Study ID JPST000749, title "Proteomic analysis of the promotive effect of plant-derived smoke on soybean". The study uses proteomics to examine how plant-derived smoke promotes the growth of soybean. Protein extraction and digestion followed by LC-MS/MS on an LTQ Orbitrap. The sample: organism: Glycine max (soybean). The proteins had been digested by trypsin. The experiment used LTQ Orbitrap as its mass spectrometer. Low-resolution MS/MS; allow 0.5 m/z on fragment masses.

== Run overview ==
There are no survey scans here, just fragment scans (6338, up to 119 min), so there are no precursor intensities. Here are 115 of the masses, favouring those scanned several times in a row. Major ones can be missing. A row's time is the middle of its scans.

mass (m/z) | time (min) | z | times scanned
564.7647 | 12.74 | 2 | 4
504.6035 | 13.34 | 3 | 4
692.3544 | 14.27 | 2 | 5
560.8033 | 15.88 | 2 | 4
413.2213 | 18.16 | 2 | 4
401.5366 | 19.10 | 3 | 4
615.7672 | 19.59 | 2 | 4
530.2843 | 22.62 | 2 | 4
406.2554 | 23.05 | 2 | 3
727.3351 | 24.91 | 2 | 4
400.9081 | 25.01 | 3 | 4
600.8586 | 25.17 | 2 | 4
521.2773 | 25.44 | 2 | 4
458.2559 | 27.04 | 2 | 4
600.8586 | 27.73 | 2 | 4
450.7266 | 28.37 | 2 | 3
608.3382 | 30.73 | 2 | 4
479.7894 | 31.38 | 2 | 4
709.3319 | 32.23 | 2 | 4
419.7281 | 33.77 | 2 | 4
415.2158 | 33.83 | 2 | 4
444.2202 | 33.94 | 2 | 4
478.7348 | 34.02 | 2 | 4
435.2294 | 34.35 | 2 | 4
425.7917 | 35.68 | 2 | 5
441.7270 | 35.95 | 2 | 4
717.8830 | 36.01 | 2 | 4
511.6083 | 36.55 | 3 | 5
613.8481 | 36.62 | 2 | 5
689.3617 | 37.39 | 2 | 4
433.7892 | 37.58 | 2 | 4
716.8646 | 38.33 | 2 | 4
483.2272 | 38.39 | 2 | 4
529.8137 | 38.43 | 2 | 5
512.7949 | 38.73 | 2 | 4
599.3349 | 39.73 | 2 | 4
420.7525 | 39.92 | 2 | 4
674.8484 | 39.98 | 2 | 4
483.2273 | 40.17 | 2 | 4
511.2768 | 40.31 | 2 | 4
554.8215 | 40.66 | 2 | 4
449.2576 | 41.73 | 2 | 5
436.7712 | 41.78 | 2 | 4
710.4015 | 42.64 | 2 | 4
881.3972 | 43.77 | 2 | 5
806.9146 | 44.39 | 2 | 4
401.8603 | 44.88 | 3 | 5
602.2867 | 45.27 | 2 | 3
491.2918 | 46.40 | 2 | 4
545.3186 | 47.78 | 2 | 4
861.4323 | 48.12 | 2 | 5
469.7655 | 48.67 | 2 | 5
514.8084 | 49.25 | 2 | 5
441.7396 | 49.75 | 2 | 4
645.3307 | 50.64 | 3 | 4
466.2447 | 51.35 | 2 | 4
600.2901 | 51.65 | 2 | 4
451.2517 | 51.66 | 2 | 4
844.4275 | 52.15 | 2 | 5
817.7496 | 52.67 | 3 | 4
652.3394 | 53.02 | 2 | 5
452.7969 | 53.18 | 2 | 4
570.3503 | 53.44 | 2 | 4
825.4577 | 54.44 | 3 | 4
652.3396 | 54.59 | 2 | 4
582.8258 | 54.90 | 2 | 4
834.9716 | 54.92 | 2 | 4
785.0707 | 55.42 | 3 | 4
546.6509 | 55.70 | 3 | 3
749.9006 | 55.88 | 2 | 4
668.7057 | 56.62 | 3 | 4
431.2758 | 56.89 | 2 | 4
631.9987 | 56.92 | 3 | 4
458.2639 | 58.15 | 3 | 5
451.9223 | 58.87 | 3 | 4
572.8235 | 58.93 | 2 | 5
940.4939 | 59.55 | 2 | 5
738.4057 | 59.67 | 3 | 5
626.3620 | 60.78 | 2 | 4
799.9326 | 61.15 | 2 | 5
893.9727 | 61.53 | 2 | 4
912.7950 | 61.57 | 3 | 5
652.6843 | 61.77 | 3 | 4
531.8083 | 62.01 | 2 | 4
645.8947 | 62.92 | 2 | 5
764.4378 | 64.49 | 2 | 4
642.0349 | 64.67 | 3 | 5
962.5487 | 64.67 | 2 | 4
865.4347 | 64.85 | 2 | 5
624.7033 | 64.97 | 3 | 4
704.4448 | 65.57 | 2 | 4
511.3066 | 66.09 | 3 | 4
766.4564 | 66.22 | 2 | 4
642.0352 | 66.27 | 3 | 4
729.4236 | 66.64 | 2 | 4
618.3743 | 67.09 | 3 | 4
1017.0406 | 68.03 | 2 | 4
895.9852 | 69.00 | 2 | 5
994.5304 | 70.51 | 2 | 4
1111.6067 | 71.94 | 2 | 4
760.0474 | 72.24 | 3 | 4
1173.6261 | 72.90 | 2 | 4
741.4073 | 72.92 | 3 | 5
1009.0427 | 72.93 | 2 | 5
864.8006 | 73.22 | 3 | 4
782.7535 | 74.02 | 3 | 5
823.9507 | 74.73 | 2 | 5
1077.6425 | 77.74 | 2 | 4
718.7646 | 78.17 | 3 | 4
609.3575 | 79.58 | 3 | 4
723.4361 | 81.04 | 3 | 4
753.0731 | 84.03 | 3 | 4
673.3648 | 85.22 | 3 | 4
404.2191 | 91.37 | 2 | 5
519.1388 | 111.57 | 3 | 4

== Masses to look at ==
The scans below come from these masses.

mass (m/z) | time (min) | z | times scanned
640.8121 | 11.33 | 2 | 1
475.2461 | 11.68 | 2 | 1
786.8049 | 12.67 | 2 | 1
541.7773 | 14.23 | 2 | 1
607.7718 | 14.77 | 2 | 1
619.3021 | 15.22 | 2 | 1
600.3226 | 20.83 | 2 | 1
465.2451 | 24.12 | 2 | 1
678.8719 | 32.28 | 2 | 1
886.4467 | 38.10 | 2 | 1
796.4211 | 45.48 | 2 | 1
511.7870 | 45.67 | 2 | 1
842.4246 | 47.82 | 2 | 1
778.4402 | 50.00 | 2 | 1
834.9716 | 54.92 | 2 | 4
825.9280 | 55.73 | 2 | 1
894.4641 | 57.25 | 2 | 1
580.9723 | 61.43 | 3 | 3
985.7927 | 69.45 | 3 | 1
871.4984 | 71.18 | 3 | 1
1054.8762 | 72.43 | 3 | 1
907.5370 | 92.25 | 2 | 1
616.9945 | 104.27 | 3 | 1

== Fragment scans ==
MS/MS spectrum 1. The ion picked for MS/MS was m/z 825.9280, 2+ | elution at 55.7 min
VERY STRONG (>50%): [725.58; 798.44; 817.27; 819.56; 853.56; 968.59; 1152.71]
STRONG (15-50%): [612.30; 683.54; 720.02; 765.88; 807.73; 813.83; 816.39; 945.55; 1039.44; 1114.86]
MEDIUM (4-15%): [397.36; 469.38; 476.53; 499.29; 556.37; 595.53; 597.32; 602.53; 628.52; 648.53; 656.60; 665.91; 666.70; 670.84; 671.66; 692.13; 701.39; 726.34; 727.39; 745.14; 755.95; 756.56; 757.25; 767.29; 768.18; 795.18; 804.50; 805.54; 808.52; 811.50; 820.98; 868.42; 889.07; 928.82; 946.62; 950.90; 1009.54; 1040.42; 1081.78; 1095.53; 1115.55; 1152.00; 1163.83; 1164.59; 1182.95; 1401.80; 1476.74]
Match: SNPSLLADPSLSFFR [near certain]
Fragment ions:
469.38 y3
499.29 b5
556.37 y4
595.53 b6-NH3
612.30 b6
683.54 b7
725.58 y13 2+
756.56 y6
798.44 b8
817.27 precursor-H2O 2+
853.56 y7
968.59 y8
1039.44 y9
1040.42 y9 isotope
1095.53 b11
1152.71 y10
1476.74 b14

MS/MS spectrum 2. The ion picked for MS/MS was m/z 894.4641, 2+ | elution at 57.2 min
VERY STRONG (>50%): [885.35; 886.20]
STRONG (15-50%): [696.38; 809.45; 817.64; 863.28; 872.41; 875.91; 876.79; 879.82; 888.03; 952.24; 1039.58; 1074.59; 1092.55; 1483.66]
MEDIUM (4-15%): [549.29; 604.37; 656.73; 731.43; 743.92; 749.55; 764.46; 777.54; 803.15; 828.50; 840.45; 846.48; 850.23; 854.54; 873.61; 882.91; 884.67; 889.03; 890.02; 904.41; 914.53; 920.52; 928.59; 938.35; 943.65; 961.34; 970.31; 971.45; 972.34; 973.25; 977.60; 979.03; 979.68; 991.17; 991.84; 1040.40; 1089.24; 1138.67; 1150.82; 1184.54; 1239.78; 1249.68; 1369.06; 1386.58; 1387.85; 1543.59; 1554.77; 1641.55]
Match: SFVQSTVTELPFFASK [near certain]
Fragment ions:
549.29 b5
696.38 y6
731.43 b7-H2O
777.54 y14 2+
809.45 y7
885.35 precursor-H2O 2+
920.52 y8-H2O
938.35 y8
1039.58 y9
1040.40 y9 isotope
1074.59 b10-H2O
1092.55 b10
1138.67 y10
1239.78 y11
1483.66 b13
1554.77 b14

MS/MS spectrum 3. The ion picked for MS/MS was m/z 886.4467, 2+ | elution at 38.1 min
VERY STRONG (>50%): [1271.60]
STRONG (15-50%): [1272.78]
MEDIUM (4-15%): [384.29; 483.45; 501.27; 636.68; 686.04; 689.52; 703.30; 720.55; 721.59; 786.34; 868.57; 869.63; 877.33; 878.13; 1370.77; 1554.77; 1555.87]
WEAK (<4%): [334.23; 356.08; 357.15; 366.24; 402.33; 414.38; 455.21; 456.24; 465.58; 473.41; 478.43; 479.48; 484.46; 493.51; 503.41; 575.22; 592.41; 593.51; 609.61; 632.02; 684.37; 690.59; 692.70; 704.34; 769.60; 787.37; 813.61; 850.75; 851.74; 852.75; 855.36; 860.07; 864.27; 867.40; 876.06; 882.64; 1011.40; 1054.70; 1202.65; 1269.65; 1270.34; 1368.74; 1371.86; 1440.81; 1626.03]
Match: SNSLVPYELHEVADAK [near certain]
Fragment ions:
384.29 b4-H2O
402.33 b4
473.41 a5
483.45 b5-H2O
501.27 b5
636.68 y11 2+
686.04 y12 2+
720.55 b13 2+
769.60 y7
786.34 y14 2+
877.33 precursor-H2O 2+
1271.60 y11
1272.78 y11 isotope
1370.77 y12
1371.86 y12 isotope
1554.77 b14
1555.87 b14 isotope

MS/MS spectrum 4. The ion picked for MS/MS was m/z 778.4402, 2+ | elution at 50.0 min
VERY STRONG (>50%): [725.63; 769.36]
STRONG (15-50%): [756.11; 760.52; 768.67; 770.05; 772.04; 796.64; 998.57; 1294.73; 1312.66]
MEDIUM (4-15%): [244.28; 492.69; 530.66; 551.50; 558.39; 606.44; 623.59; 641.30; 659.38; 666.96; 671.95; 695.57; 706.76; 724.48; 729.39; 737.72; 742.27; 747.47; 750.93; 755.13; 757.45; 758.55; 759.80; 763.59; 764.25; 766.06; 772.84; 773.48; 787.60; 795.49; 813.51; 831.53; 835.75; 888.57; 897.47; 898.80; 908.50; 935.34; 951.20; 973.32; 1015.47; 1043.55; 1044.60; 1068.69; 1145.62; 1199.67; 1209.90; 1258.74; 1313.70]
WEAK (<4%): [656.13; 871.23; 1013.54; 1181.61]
Match: APELFTTAPSLAIPK [near certain]
Fragment ions:
244.28 y2
558.39 b5
641.30 b6-H2O
659.38 b6
725.63 y7
760.52 b7
769.36 precursor-H2O 2+
796.64 y8
813.51 b8-H2O
831.53 b8
897.47 y9
998.57 y10
1015.47 b10
1145.62 y11
1181.61 b12-H2O
1199.67 b12
1258.74 y12
1294.73 b13-H2O
1312.66 b13
1313.70 b13 isotope

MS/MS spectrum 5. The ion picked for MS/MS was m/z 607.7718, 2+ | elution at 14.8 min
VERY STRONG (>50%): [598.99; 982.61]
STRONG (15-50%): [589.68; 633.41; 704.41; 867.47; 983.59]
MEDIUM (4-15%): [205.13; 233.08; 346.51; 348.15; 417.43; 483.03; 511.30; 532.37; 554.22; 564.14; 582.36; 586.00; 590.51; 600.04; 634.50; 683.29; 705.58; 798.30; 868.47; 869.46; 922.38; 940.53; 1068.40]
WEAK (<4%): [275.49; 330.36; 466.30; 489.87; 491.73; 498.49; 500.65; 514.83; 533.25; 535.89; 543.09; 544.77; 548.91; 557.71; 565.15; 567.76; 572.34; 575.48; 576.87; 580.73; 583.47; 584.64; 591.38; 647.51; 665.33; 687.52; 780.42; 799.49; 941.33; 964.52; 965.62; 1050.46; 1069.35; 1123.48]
Match: TMDYATDAAQK [near certain]
Fragment ions:
205.13 a2
233.08 b2
346.51 y3
348.15 b3
417.43 y4
483.03 y9-H2O 2+ or a4
511.30 b4
532.37 y5
533.25 y5 isotope
554.22 a5
564.14 b5-H2O
565.15 b5-H2O isotope
582.36 b5
583.47 b5 isotope
598.99 precursor-H2O 2+
633.41 y6
634.50 y6 isotope
665.33 b6-H2O
683.29 b6
704.41 y7
705.58 y7 isotope
780.42 b7-H2O
798.30 b7
799.49 b7 isotope
867.47 y8
868.47 y8 isotope
869.46 b8
922.38 b9-H2O
940.53 b9
941.33 b9 isotope
964.52 y9-H2O
965.62 y9-H2O isotope
982.61 y9
983.59 y9 isotope
1068.40 b10
1069.35 b10 isotope

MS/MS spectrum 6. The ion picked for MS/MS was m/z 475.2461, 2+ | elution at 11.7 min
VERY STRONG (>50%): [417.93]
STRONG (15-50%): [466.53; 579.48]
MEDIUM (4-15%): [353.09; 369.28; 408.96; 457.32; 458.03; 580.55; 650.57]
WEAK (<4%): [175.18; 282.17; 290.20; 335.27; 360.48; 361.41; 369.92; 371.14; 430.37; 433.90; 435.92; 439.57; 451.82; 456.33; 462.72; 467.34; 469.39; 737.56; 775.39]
Match: DPSAPHGLR [near certain]
Fragment ions:
175.18 y1
282.17 b3-H2O
290.20 y5 2+
353.09 b4-H2O
369.28 y7 2+
371.14 b4
417.93 y8 2+
466.53 precursor-H2O 2+
579.48 y5
580.55 y5 isotope
650.57 y6
737.56 y7
775.39 b8

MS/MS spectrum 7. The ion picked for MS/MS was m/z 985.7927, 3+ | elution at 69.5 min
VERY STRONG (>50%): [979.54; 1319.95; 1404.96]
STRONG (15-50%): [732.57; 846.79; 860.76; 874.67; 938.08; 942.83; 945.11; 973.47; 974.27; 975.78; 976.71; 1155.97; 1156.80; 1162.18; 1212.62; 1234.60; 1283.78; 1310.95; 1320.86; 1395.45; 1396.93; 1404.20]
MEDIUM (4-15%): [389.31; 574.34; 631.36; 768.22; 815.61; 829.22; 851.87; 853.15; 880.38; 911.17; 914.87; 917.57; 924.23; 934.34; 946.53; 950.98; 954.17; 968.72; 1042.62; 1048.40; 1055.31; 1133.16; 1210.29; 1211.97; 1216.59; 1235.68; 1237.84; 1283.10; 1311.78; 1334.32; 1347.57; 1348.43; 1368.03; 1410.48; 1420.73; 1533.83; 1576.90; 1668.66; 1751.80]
Match: DAEPTEFEESVGQALFDLENTNQELK isolated at M+2 [very likely]
Fragment ions:
389.31 y3
631.36 y5
732.57 y6
768.22 y13 2+
846.79 y7
860.76 y15 2+
975.78 y8
979.54 precursor-H2O 3+
1162.18 b21 2+
1210.29 b22-H2O 2+
1211.97 y21-H2O 2+
1216.59 b11-H2O
1234.60 b11
1235.68 b11 isotope
1283.10 b23 2+
1310.95 y23-H2O 2+
1319.95 y23 2+
1395.45 b25-H2O 2+
1404.20 b25 2+

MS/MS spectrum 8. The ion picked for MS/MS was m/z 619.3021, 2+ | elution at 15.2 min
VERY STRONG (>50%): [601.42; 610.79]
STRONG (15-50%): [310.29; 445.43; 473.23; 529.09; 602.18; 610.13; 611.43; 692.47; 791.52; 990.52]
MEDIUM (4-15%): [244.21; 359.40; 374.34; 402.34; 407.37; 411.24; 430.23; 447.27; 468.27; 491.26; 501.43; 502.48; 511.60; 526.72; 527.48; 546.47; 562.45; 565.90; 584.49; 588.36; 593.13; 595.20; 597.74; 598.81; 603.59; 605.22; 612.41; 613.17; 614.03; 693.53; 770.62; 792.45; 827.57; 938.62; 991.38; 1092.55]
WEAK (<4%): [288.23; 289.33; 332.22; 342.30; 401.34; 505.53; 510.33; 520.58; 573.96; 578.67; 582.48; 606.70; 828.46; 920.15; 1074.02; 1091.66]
Match: GGANFVSHGYTK [near certain]
Fragment ions:
411.24 y3
430.23 b5-NH3
447.27 b5
468.27 y4
526.72 y9 2+
562.45 y10 2+
588.36 y5-NH3
605.22 y5
610.79 precursor-H2O 2+
692.47 y6
693.53 y6 isotope
770.62 b8
791.52 y7
792.45 y7 isotope
827.57 b9
828.46 b9 isotope
938.62 y8
990.52 b10
991.38 b10 isotope
1091.66 b11

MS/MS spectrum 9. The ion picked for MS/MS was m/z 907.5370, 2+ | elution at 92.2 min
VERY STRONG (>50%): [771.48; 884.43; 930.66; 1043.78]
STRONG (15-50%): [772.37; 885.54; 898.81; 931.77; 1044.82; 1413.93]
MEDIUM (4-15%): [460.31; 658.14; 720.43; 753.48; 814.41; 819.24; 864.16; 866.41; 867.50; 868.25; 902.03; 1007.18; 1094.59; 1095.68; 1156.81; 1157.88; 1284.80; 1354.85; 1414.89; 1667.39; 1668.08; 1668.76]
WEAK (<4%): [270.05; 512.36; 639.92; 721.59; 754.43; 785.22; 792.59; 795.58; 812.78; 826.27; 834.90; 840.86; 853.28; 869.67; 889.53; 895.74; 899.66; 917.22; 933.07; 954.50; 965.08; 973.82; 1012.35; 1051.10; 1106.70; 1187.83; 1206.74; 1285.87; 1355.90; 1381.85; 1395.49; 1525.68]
Match: DATIEQLLPIFLSLLK [near certain]
Fragment ions:
270.05 b3-H2O
460.31 y4
512.36 b5-H2O
720.43 y6
721.59 y6 isotope
753.48 b7-H2O
771.48 b7
772.37 b7 isotope
814.41 y14 2+
866.41 b8-H2O
884.43 b8
885.54 b8 isotope
898.81 precursor-H2O 2+
930.66 y8
931.77 y8 isotope
1043.78 y9
1044.82 y9 isotope
1094.59 b10
1156.81 y10
1157.88 y10 isotope
1284.80 y11
1285.87 y11 isotope
1354.85 b12
1355.90 b12 isotope
1413.93 y12
1414.89 y12 isotope
1668.08 b15

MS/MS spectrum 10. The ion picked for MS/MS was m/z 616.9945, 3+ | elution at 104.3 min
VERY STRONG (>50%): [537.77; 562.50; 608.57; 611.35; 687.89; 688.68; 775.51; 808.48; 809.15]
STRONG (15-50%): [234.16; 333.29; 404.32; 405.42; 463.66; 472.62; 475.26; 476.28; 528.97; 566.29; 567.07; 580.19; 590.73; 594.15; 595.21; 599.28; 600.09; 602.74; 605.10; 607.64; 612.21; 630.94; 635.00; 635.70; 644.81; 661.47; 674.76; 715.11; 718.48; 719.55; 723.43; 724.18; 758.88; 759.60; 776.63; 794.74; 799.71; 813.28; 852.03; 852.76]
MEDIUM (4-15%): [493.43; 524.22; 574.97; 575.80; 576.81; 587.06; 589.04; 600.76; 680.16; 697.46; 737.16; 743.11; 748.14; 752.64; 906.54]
Match: GHFLLDFLMGGVSAAVSK [toss-up] or GHFLIDFLMGGVSAAVSK [toss-up]
Fragment ions, assuming the first:
234.16 y2
333.29 y3
404.32 y4
405.42 y4 isotope
475.26 y5
528.97 b9-H2O 2+
537.77 b9 2+
562.50 y6
566.29 b10 2+
595.21 b11 2+
611.35 precursor-H2O 3+
644.81 b12 2+
661.47 y7
687.89 b13 2+
718.48 y8
719.55 y8 isotope
723.43 b14 2+
758.88 b15 2+
775.51 y9
776.63 y9 isotope
808.48 b16 2+
852.03 b17 2+
906.54 y10

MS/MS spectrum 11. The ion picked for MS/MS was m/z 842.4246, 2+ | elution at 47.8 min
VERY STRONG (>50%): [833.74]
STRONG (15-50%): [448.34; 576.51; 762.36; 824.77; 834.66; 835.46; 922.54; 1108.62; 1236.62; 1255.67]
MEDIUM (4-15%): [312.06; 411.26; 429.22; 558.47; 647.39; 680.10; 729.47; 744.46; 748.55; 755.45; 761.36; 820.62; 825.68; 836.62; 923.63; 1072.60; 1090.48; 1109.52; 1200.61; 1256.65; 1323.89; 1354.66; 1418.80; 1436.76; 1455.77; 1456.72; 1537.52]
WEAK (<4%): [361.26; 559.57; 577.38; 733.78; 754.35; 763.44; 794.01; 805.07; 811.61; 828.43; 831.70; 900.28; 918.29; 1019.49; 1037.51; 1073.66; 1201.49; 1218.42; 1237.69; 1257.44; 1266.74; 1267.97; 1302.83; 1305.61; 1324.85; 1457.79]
Match: PMTVFWSSTAQSLTK [near certain]
Fragment ions:
361.26 y3
411.26 b4-H2O
429.22 b4
448.34 y4
576.51 y5 or b5
647.39 y6
744.46 b6-H2O
748.55 y7
762.36 b6
763.44 b6 isotope
794.01 y14 2+
833.74 precursor-H2O 2+
835.46 y8
836.62 y8 isotope
922.54 y9
923.63 y9 isotope
1019.49 b9-H2O
1037.51 b9
1108.62 y10
1109.52 y10 isotope
1236.62 b11
1255.67 y11
1256.65 y11 isotope
1305.61 b12-H2O
1354.66 y12
1418.80 b13-H2O
1436.76 b13
1455.77 y13
1456.72 y13 isotope

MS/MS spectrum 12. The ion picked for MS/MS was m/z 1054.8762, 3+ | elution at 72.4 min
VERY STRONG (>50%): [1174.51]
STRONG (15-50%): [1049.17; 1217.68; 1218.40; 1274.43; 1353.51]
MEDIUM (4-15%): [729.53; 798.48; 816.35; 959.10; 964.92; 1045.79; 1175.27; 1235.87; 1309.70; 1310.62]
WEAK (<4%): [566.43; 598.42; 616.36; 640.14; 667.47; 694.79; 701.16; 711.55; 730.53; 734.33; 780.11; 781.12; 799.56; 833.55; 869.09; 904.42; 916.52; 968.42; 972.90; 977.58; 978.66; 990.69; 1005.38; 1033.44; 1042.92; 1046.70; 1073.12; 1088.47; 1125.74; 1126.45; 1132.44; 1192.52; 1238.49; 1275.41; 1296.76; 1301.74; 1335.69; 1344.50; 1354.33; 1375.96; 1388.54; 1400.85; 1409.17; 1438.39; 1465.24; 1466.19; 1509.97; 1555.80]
Match: ASIWSALSPSVQQASLHVDSEFQSLFISK [very likely]
Fragment ions:
616.36 b6
729.53 b7
798.48 b8-H2O
799.56 b8-H2O isotope
816.35 b8
869.09 y15 2+
968.42 y17 2+
1049.17 precursor-H2O 3+
1125.74 y20 2+
1174.51 y21 2+
1217.68 y22 2+
1274.43 y23 2+
1309.70 y24 2+
1353.51 y25 2+
1465.24 b27 2+

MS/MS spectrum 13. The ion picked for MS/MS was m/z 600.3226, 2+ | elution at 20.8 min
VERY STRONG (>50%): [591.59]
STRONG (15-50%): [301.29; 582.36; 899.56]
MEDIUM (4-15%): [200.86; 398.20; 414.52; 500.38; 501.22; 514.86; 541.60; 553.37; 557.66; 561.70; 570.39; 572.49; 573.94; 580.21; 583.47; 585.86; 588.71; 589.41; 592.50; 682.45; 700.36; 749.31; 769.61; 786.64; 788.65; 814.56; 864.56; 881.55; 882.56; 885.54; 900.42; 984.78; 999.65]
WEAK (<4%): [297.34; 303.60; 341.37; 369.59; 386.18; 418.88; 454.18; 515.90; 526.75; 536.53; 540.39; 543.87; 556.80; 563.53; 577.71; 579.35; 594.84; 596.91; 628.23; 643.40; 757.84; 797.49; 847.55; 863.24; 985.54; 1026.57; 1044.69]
Match: SLNAGNAASLPGK [near certain]
Fragment ions:
297.34 b3-H2O
301.29 y3
414.52 y4
500.38 y11 2+
501.22 y5
540.39 b6-NH3
572.49 y6
591.59 precursor-H2O 2+
643.40 y7
682.45 b8-NH3
797.49 y9-NH3
814.56 y9
881.55 b10-H2O
882.56 b10-NH3
885.54 y10
899.56 b10
900.42 b10 isotope
999.65 y11

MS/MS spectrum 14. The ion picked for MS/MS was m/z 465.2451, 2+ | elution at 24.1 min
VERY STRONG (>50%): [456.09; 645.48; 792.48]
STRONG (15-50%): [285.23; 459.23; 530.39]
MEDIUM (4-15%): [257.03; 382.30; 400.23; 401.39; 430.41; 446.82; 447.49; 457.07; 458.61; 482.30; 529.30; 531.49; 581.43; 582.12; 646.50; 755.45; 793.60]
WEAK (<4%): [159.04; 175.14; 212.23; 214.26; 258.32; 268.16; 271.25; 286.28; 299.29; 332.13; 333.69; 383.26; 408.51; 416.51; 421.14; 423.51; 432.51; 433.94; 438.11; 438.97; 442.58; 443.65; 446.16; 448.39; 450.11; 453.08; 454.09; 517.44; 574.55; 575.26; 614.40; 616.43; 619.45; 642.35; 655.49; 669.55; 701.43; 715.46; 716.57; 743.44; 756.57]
Match: HFDEILR [near certain]
Fragment ions:
175.14 y1
257.03 y4-H2O 2+ or a2
285.23 b2
382.30 b3-H2O
400.23 b3
401.39 y3
456.09 precursor-H2O 2+
529.30 b4
530.39 y4
531.49 y4 isotope
614.40 a5
642.35 b5
645.48 y5
646.50 y5 isotope
755.45 b6
756.57 b6 isotope
792.48 y6
793.60 y6 isotope

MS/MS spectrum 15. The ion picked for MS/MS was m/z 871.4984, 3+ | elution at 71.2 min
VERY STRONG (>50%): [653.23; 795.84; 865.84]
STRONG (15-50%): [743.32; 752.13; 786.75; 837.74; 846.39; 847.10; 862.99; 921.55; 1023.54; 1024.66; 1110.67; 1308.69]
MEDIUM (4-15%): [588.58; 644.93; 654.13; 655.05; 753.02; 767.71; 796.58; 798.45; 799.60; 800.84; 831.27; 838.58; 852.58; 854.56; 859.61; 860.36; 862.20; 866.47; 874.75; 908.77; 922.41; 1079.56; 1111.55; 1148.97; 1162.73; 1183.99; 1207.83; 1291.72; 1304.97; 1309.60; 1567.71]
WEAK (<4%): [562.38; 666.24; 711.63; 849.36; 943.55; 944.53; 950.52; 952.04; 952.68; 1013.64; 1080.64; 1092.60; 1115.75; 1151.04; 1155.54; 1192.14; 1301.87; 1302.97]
Match: FVNDLHALISPTPQGTPLPLALLGK [near certain]
Fragment ions:
653.23 y13 2+
655.05 b12 2+
711.63 y7
743.32 y15-H2O 2+ or y15-NH3 2+
752.13 y15 2+
767.71 b14 2+
795.84 b15 2+ or y16 2+
846.39 b16 2+
865.84 precursor-H2O 3+
908.77 y18 2+
921.55 y9
922.41 y9 isotope
1023.54 b9
1024.66 b9 isotope
1079.56 y11
1080.64 y11 isotope
1110.67 b10
1111.55 b10 isotope
1304.97 y13
1308.69 b12
1309.60 b12 isotope

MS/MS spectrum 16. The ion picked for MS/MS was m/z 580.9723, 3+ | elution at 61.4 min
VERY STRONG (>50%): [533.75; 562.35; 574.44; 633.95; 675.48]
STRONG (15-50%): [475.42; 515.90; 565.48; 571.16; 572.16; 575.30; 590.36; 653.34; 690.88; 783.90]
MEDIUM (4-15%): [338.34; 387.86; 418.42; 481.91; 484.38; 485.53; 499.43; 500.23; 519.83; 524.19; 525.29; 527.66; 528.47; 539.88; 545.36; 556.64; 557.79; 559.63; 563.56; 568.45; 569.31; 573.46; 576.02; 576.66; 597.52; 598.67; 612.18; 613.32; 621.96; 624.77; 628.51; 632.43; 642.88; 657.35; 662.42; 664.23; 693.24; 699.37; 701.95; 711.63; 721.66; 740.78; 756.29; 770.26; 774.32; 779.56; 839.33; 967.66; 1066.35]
Match: SGPQELVQQVLSGGWR [near certain]
Fragment ions:
338.34 y6 2+
387.86 y7 2+
418.42 y3
475.42 y4
484.38 b9 2+
499.43 b5
515.90 y9 2+
533.75 b10 2+
545.36 y5-NH3
562.35 y5
565.48 y10 2+
590.36 b11 2+
621.96 y11 2+
633.95 b12 2+
675.48 y6
690.88 b14 2+
711.63 b7
783.90 b15 2+
967.66 b9

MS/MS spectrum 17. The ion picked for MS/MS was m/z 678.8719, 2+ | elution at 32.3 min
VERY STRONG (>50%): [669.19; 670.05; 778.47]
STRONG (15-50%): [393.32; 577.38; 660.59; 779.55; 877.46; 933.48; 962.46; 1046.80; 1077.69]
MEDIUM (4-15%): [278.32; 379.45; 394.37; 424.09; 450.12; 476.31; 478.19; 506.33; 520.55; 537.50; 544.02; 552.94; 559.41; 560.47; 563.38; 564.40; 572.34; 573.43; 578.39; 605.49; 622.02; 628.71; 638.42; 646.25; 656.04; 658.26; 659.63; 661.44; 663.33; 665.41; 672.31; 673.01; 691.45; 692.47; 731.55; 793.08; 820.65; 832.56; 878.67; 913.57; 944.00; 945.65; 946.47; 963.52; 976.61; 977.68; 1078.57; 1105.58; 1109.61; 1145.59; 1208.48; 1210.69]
Match: NPVILQSEDLTK [near certain]
Fragment ions:
476.31 y4
537.50 b5
573.43 y10 2+
605.49 y5
622.02 y11 2+
665.41 b6
670.05 precursor-H2O 2+
933.48 y8
1109.61 b10
1145.59 y10
1210.69 b11

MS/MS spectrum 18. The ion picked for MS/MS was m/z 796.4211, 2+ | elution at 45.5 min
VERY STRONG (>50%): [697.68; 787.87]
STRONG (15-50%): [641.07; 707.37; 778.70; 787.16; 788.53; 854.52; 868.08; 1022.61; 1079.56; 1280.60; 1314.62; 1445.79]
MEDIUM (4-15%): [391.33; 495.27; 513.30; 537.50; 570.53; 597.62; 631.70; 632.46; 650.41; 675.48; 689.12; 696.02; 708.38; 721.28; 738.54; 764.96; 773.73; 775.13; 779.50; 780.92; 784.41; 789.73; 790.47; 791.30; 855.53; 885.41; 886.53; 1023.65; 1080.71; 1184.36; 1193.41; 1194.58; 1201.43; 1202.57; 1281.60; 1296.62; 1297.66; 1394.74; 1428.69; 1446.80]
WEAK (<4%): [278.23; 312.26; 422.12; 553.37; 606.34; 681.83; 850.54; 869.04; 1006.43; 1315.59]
Match: VVISNGPAFGC(+57.02)VLMK [near certain]
Fragment ions:
278.23 y2
312.26 b3
391.33 y3
495.27 b5-H2O
513.30 b5
553.37 b6-NH3
570.53 b6
641.07 y12 2+
697.68 y13 2+
707.37 y6
708.38 y6 isotope
721.28 b8-NH3
738.54 b8
787.87 precursor-H2O 2+
854.52 y7
855.53 y7 isotope
885.41 b9
1022.61 y9
1023.65 y9 isotope
1079.56 y10
1080.71 y10 isotope
1193.41 y11
1194.58 y11 isotope
1201.43 b12
1202.57 b12 isotope
1280.60 y12
1281.60 y12 isotope
1296.62 b13-H2O
1314.62 b13
1315.59 b13 isotope
1428.69 b14-NH3
1445.79 b14
1446.80 b14 isotope

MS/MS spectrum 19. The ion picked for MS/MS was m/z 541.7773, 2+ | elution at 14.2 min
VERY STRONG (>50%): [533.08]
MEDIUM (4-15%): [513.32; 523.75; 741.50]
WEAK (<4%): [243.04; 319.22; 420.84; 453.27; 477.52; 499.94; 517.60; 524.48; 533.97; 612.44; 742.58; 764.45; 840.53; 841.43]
Match: ELVEVGHGDK [near certain]
Fragment ions:
319.22 y3
420.84 y8 2+
453.27 b4-H2O
513.32 y5
533.08 precursor-H2O 2+
612.44 y6
741.50 y7
742.58 y7 isotope
764.45 b7
840.53 y8
841.43 y8 isotope

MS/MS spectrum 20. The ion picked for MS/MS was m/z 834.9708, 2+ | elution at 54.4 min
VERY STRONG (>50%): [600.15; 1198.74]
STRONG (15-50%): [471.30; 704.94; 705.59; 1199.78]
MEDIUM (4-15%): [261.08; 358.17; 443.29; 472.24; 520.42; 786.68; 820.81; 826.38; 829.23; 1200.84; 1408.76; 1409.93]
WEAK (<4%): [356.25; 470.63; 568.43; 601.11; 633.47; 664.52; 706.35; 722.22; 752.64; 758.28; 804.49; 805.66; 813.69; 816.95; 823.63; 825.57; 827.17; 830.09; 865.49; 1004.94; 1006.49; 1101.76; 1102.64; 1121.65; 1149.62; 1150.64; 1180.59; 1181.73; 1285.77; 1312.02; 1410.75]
Match: PYPIPPSIGNLPYLK [near certain]
Fragment ions:
261.08 b2
358.17 b3
443.29 a4
471.30 b4
472.24 b4 isotope
520.42 y4
600.15 y11 2+
633.47 y5
704.94 y13 2+
1101.76 y10
1102.64 y10 isotope
1149.62 b11
1150.64 b11 isotope
1198.74 y11
1199.78 y11 isotope
1408.76 y13

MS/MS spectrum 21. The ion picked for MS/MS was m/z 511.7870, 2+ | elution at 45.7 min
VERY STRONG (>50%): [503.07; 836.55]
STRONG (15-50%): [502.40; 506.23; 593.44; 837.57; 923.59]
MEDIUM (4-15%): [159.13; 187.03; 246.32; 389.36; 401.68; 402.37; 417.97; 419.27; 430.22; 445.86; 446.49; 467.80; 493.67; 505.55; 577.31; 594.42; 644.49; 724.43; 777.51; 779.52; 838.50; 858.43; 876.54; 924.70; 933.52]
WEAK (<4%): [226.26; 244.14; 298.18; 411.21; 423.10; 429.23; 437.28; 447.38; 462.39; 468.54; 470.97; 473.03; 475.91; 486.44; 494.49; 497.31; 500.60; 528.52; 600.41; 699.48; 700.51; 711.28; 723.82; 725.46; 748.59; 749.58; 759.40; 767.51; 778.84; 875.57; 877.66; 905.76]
Match: VSGWFSIVK [near certain]
Fragment ions:
187.03 b2
226.26 b3-H2O
244.14 b3
246.32 y2
430.22 b4
446.49 y4
447.38 y4 isotope
503.07 precursor-H2O 2+
577.31 b5
593.44 y5
594.42 y5 isotope
759.40 b7-H2O
777.51 b7
779.52 y6
836.55 y7
837.57 y7 isotope
858.43 b8-H2O
876.54 b8
877.66 b8 isotope
923.59 y8
924.70 y8 isotope

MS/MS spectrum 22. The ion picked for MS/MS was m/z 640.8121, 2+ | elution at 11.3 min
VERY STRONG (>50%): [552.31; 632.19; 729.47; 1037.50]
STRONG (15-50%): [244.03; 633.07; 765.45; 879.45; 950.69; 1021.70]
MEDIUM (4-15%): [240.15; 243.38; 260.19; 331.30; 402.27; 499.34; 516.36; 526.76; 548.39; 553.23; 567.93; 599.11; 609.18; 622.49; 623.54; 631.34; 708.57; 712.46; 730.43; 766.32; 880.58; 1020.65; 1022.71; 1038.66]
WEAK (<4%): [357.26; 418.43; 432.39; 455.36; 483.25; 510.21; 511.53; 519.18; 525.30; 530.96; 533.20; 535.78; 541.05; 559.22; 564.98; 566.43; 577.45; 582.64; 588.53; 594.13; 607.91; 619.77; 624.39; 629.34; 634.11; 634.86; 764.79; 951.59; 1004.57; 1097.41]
Match: VC(+57.02)AANGRPPNPQ [near certain]
Fragment ions:
244.03 y2
260.19 b2
331.30 b3
402.27 b4
499.34 b5-NH3
511.53 y10 2+
516.36 b5
552.31 y5
553.23 y5 isotope
567.93 b11 2+
632.19 precursor-H2O 2+
708.57 y6
712.46 b7-NH3
729.47 b7
730.43 b7 isotope
765.45 y7
766.32 y7 isotope
879.45 y8
880.58 y8 isotope
950.69 y9
951.59 y9 isotope
1004.57 y10-NH3
1020.65 b10-NH3
1021.70 y10
1022.71 y10 isotope
1037.50 b10
1038.66 b10 isotope

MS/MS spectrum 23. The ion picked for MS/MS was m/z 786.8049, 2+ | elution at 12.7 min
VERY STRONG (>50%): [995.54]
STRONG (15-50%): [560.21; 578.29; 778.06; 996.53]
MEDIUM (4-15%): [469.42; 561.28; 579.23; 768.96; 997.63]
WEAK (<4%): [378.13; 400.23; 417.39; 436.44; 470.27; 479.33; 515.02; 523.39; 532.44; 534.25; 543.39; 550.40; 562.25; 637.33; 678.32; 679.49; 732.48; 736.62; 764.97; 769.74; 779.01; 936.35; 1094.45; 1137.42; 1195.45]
Match: C(+57.02)GC(+57.02)TVPC(+57.02)TGGSTC(+57.02)R [near certain]
Fragment ions:
378.13 b3
560.21 b5-H2O
561.28 b5-H2O isotope
578.29 b5
579.23 b5 isotope
637.33 y6
778.06 precursor-H2O 2+
995.54 y9
996.53 y9 isotope
1094.45 y10

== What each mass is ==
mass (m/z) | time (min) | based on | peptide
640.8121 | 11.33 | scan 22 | VC(+57.02)AANGRPPNPQ
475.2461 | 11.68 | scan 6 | DPSAPHGLR
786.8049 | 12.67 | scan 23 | C(+57.02)GC(+57.02)TVPC(+57.02)TGGSTC(+57.02)R
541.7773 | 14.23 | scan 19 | ELVEVGHGDK
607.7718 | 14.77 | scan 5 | TMDYATDAAQK
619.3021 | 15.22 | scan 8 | GGANFVSHGYTK
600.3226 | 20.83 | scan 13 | SLNAGNAASLPGK
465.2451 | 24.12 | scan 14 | HFDEILR
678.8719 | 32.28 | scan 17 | NPVILQSEDLTK
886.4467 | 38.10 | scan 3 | SNSLVPYELHEVADAK
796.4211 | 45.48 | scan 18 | VVISNGPAFGC(+57.02)VLMK
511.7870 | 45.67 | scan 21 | VSGWFSIVK
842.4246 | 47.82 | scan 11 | PMTVFWSSTAQSLTK
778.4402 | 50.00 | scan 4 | APELFTTAPSLAIPK
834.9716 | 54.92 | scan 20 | PYPIPPSIGNLPYLK
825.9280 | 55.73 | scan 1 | SNPSLLADPSLSFFR
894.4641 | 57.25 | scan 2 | SFVQSTVTELPFFASK
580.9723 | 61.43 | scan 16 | SGPQELVQQVLSGGWR
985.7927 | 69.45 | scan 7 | DAEPTEFEESVGQALFDLENTNQELK isolated at M+2
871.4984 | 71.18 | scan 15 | FVNDLHALISPTPQGTPLPLALLGK
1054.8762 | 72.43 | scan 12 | ASIWSALSPSVQQASLHVDSEFQSLFISK
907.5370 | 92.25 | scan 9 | DATIEQLLPIFLSLLK
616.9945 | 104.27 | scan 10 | GHFLLDFLMGGVSAAVSK (I or L uncertain)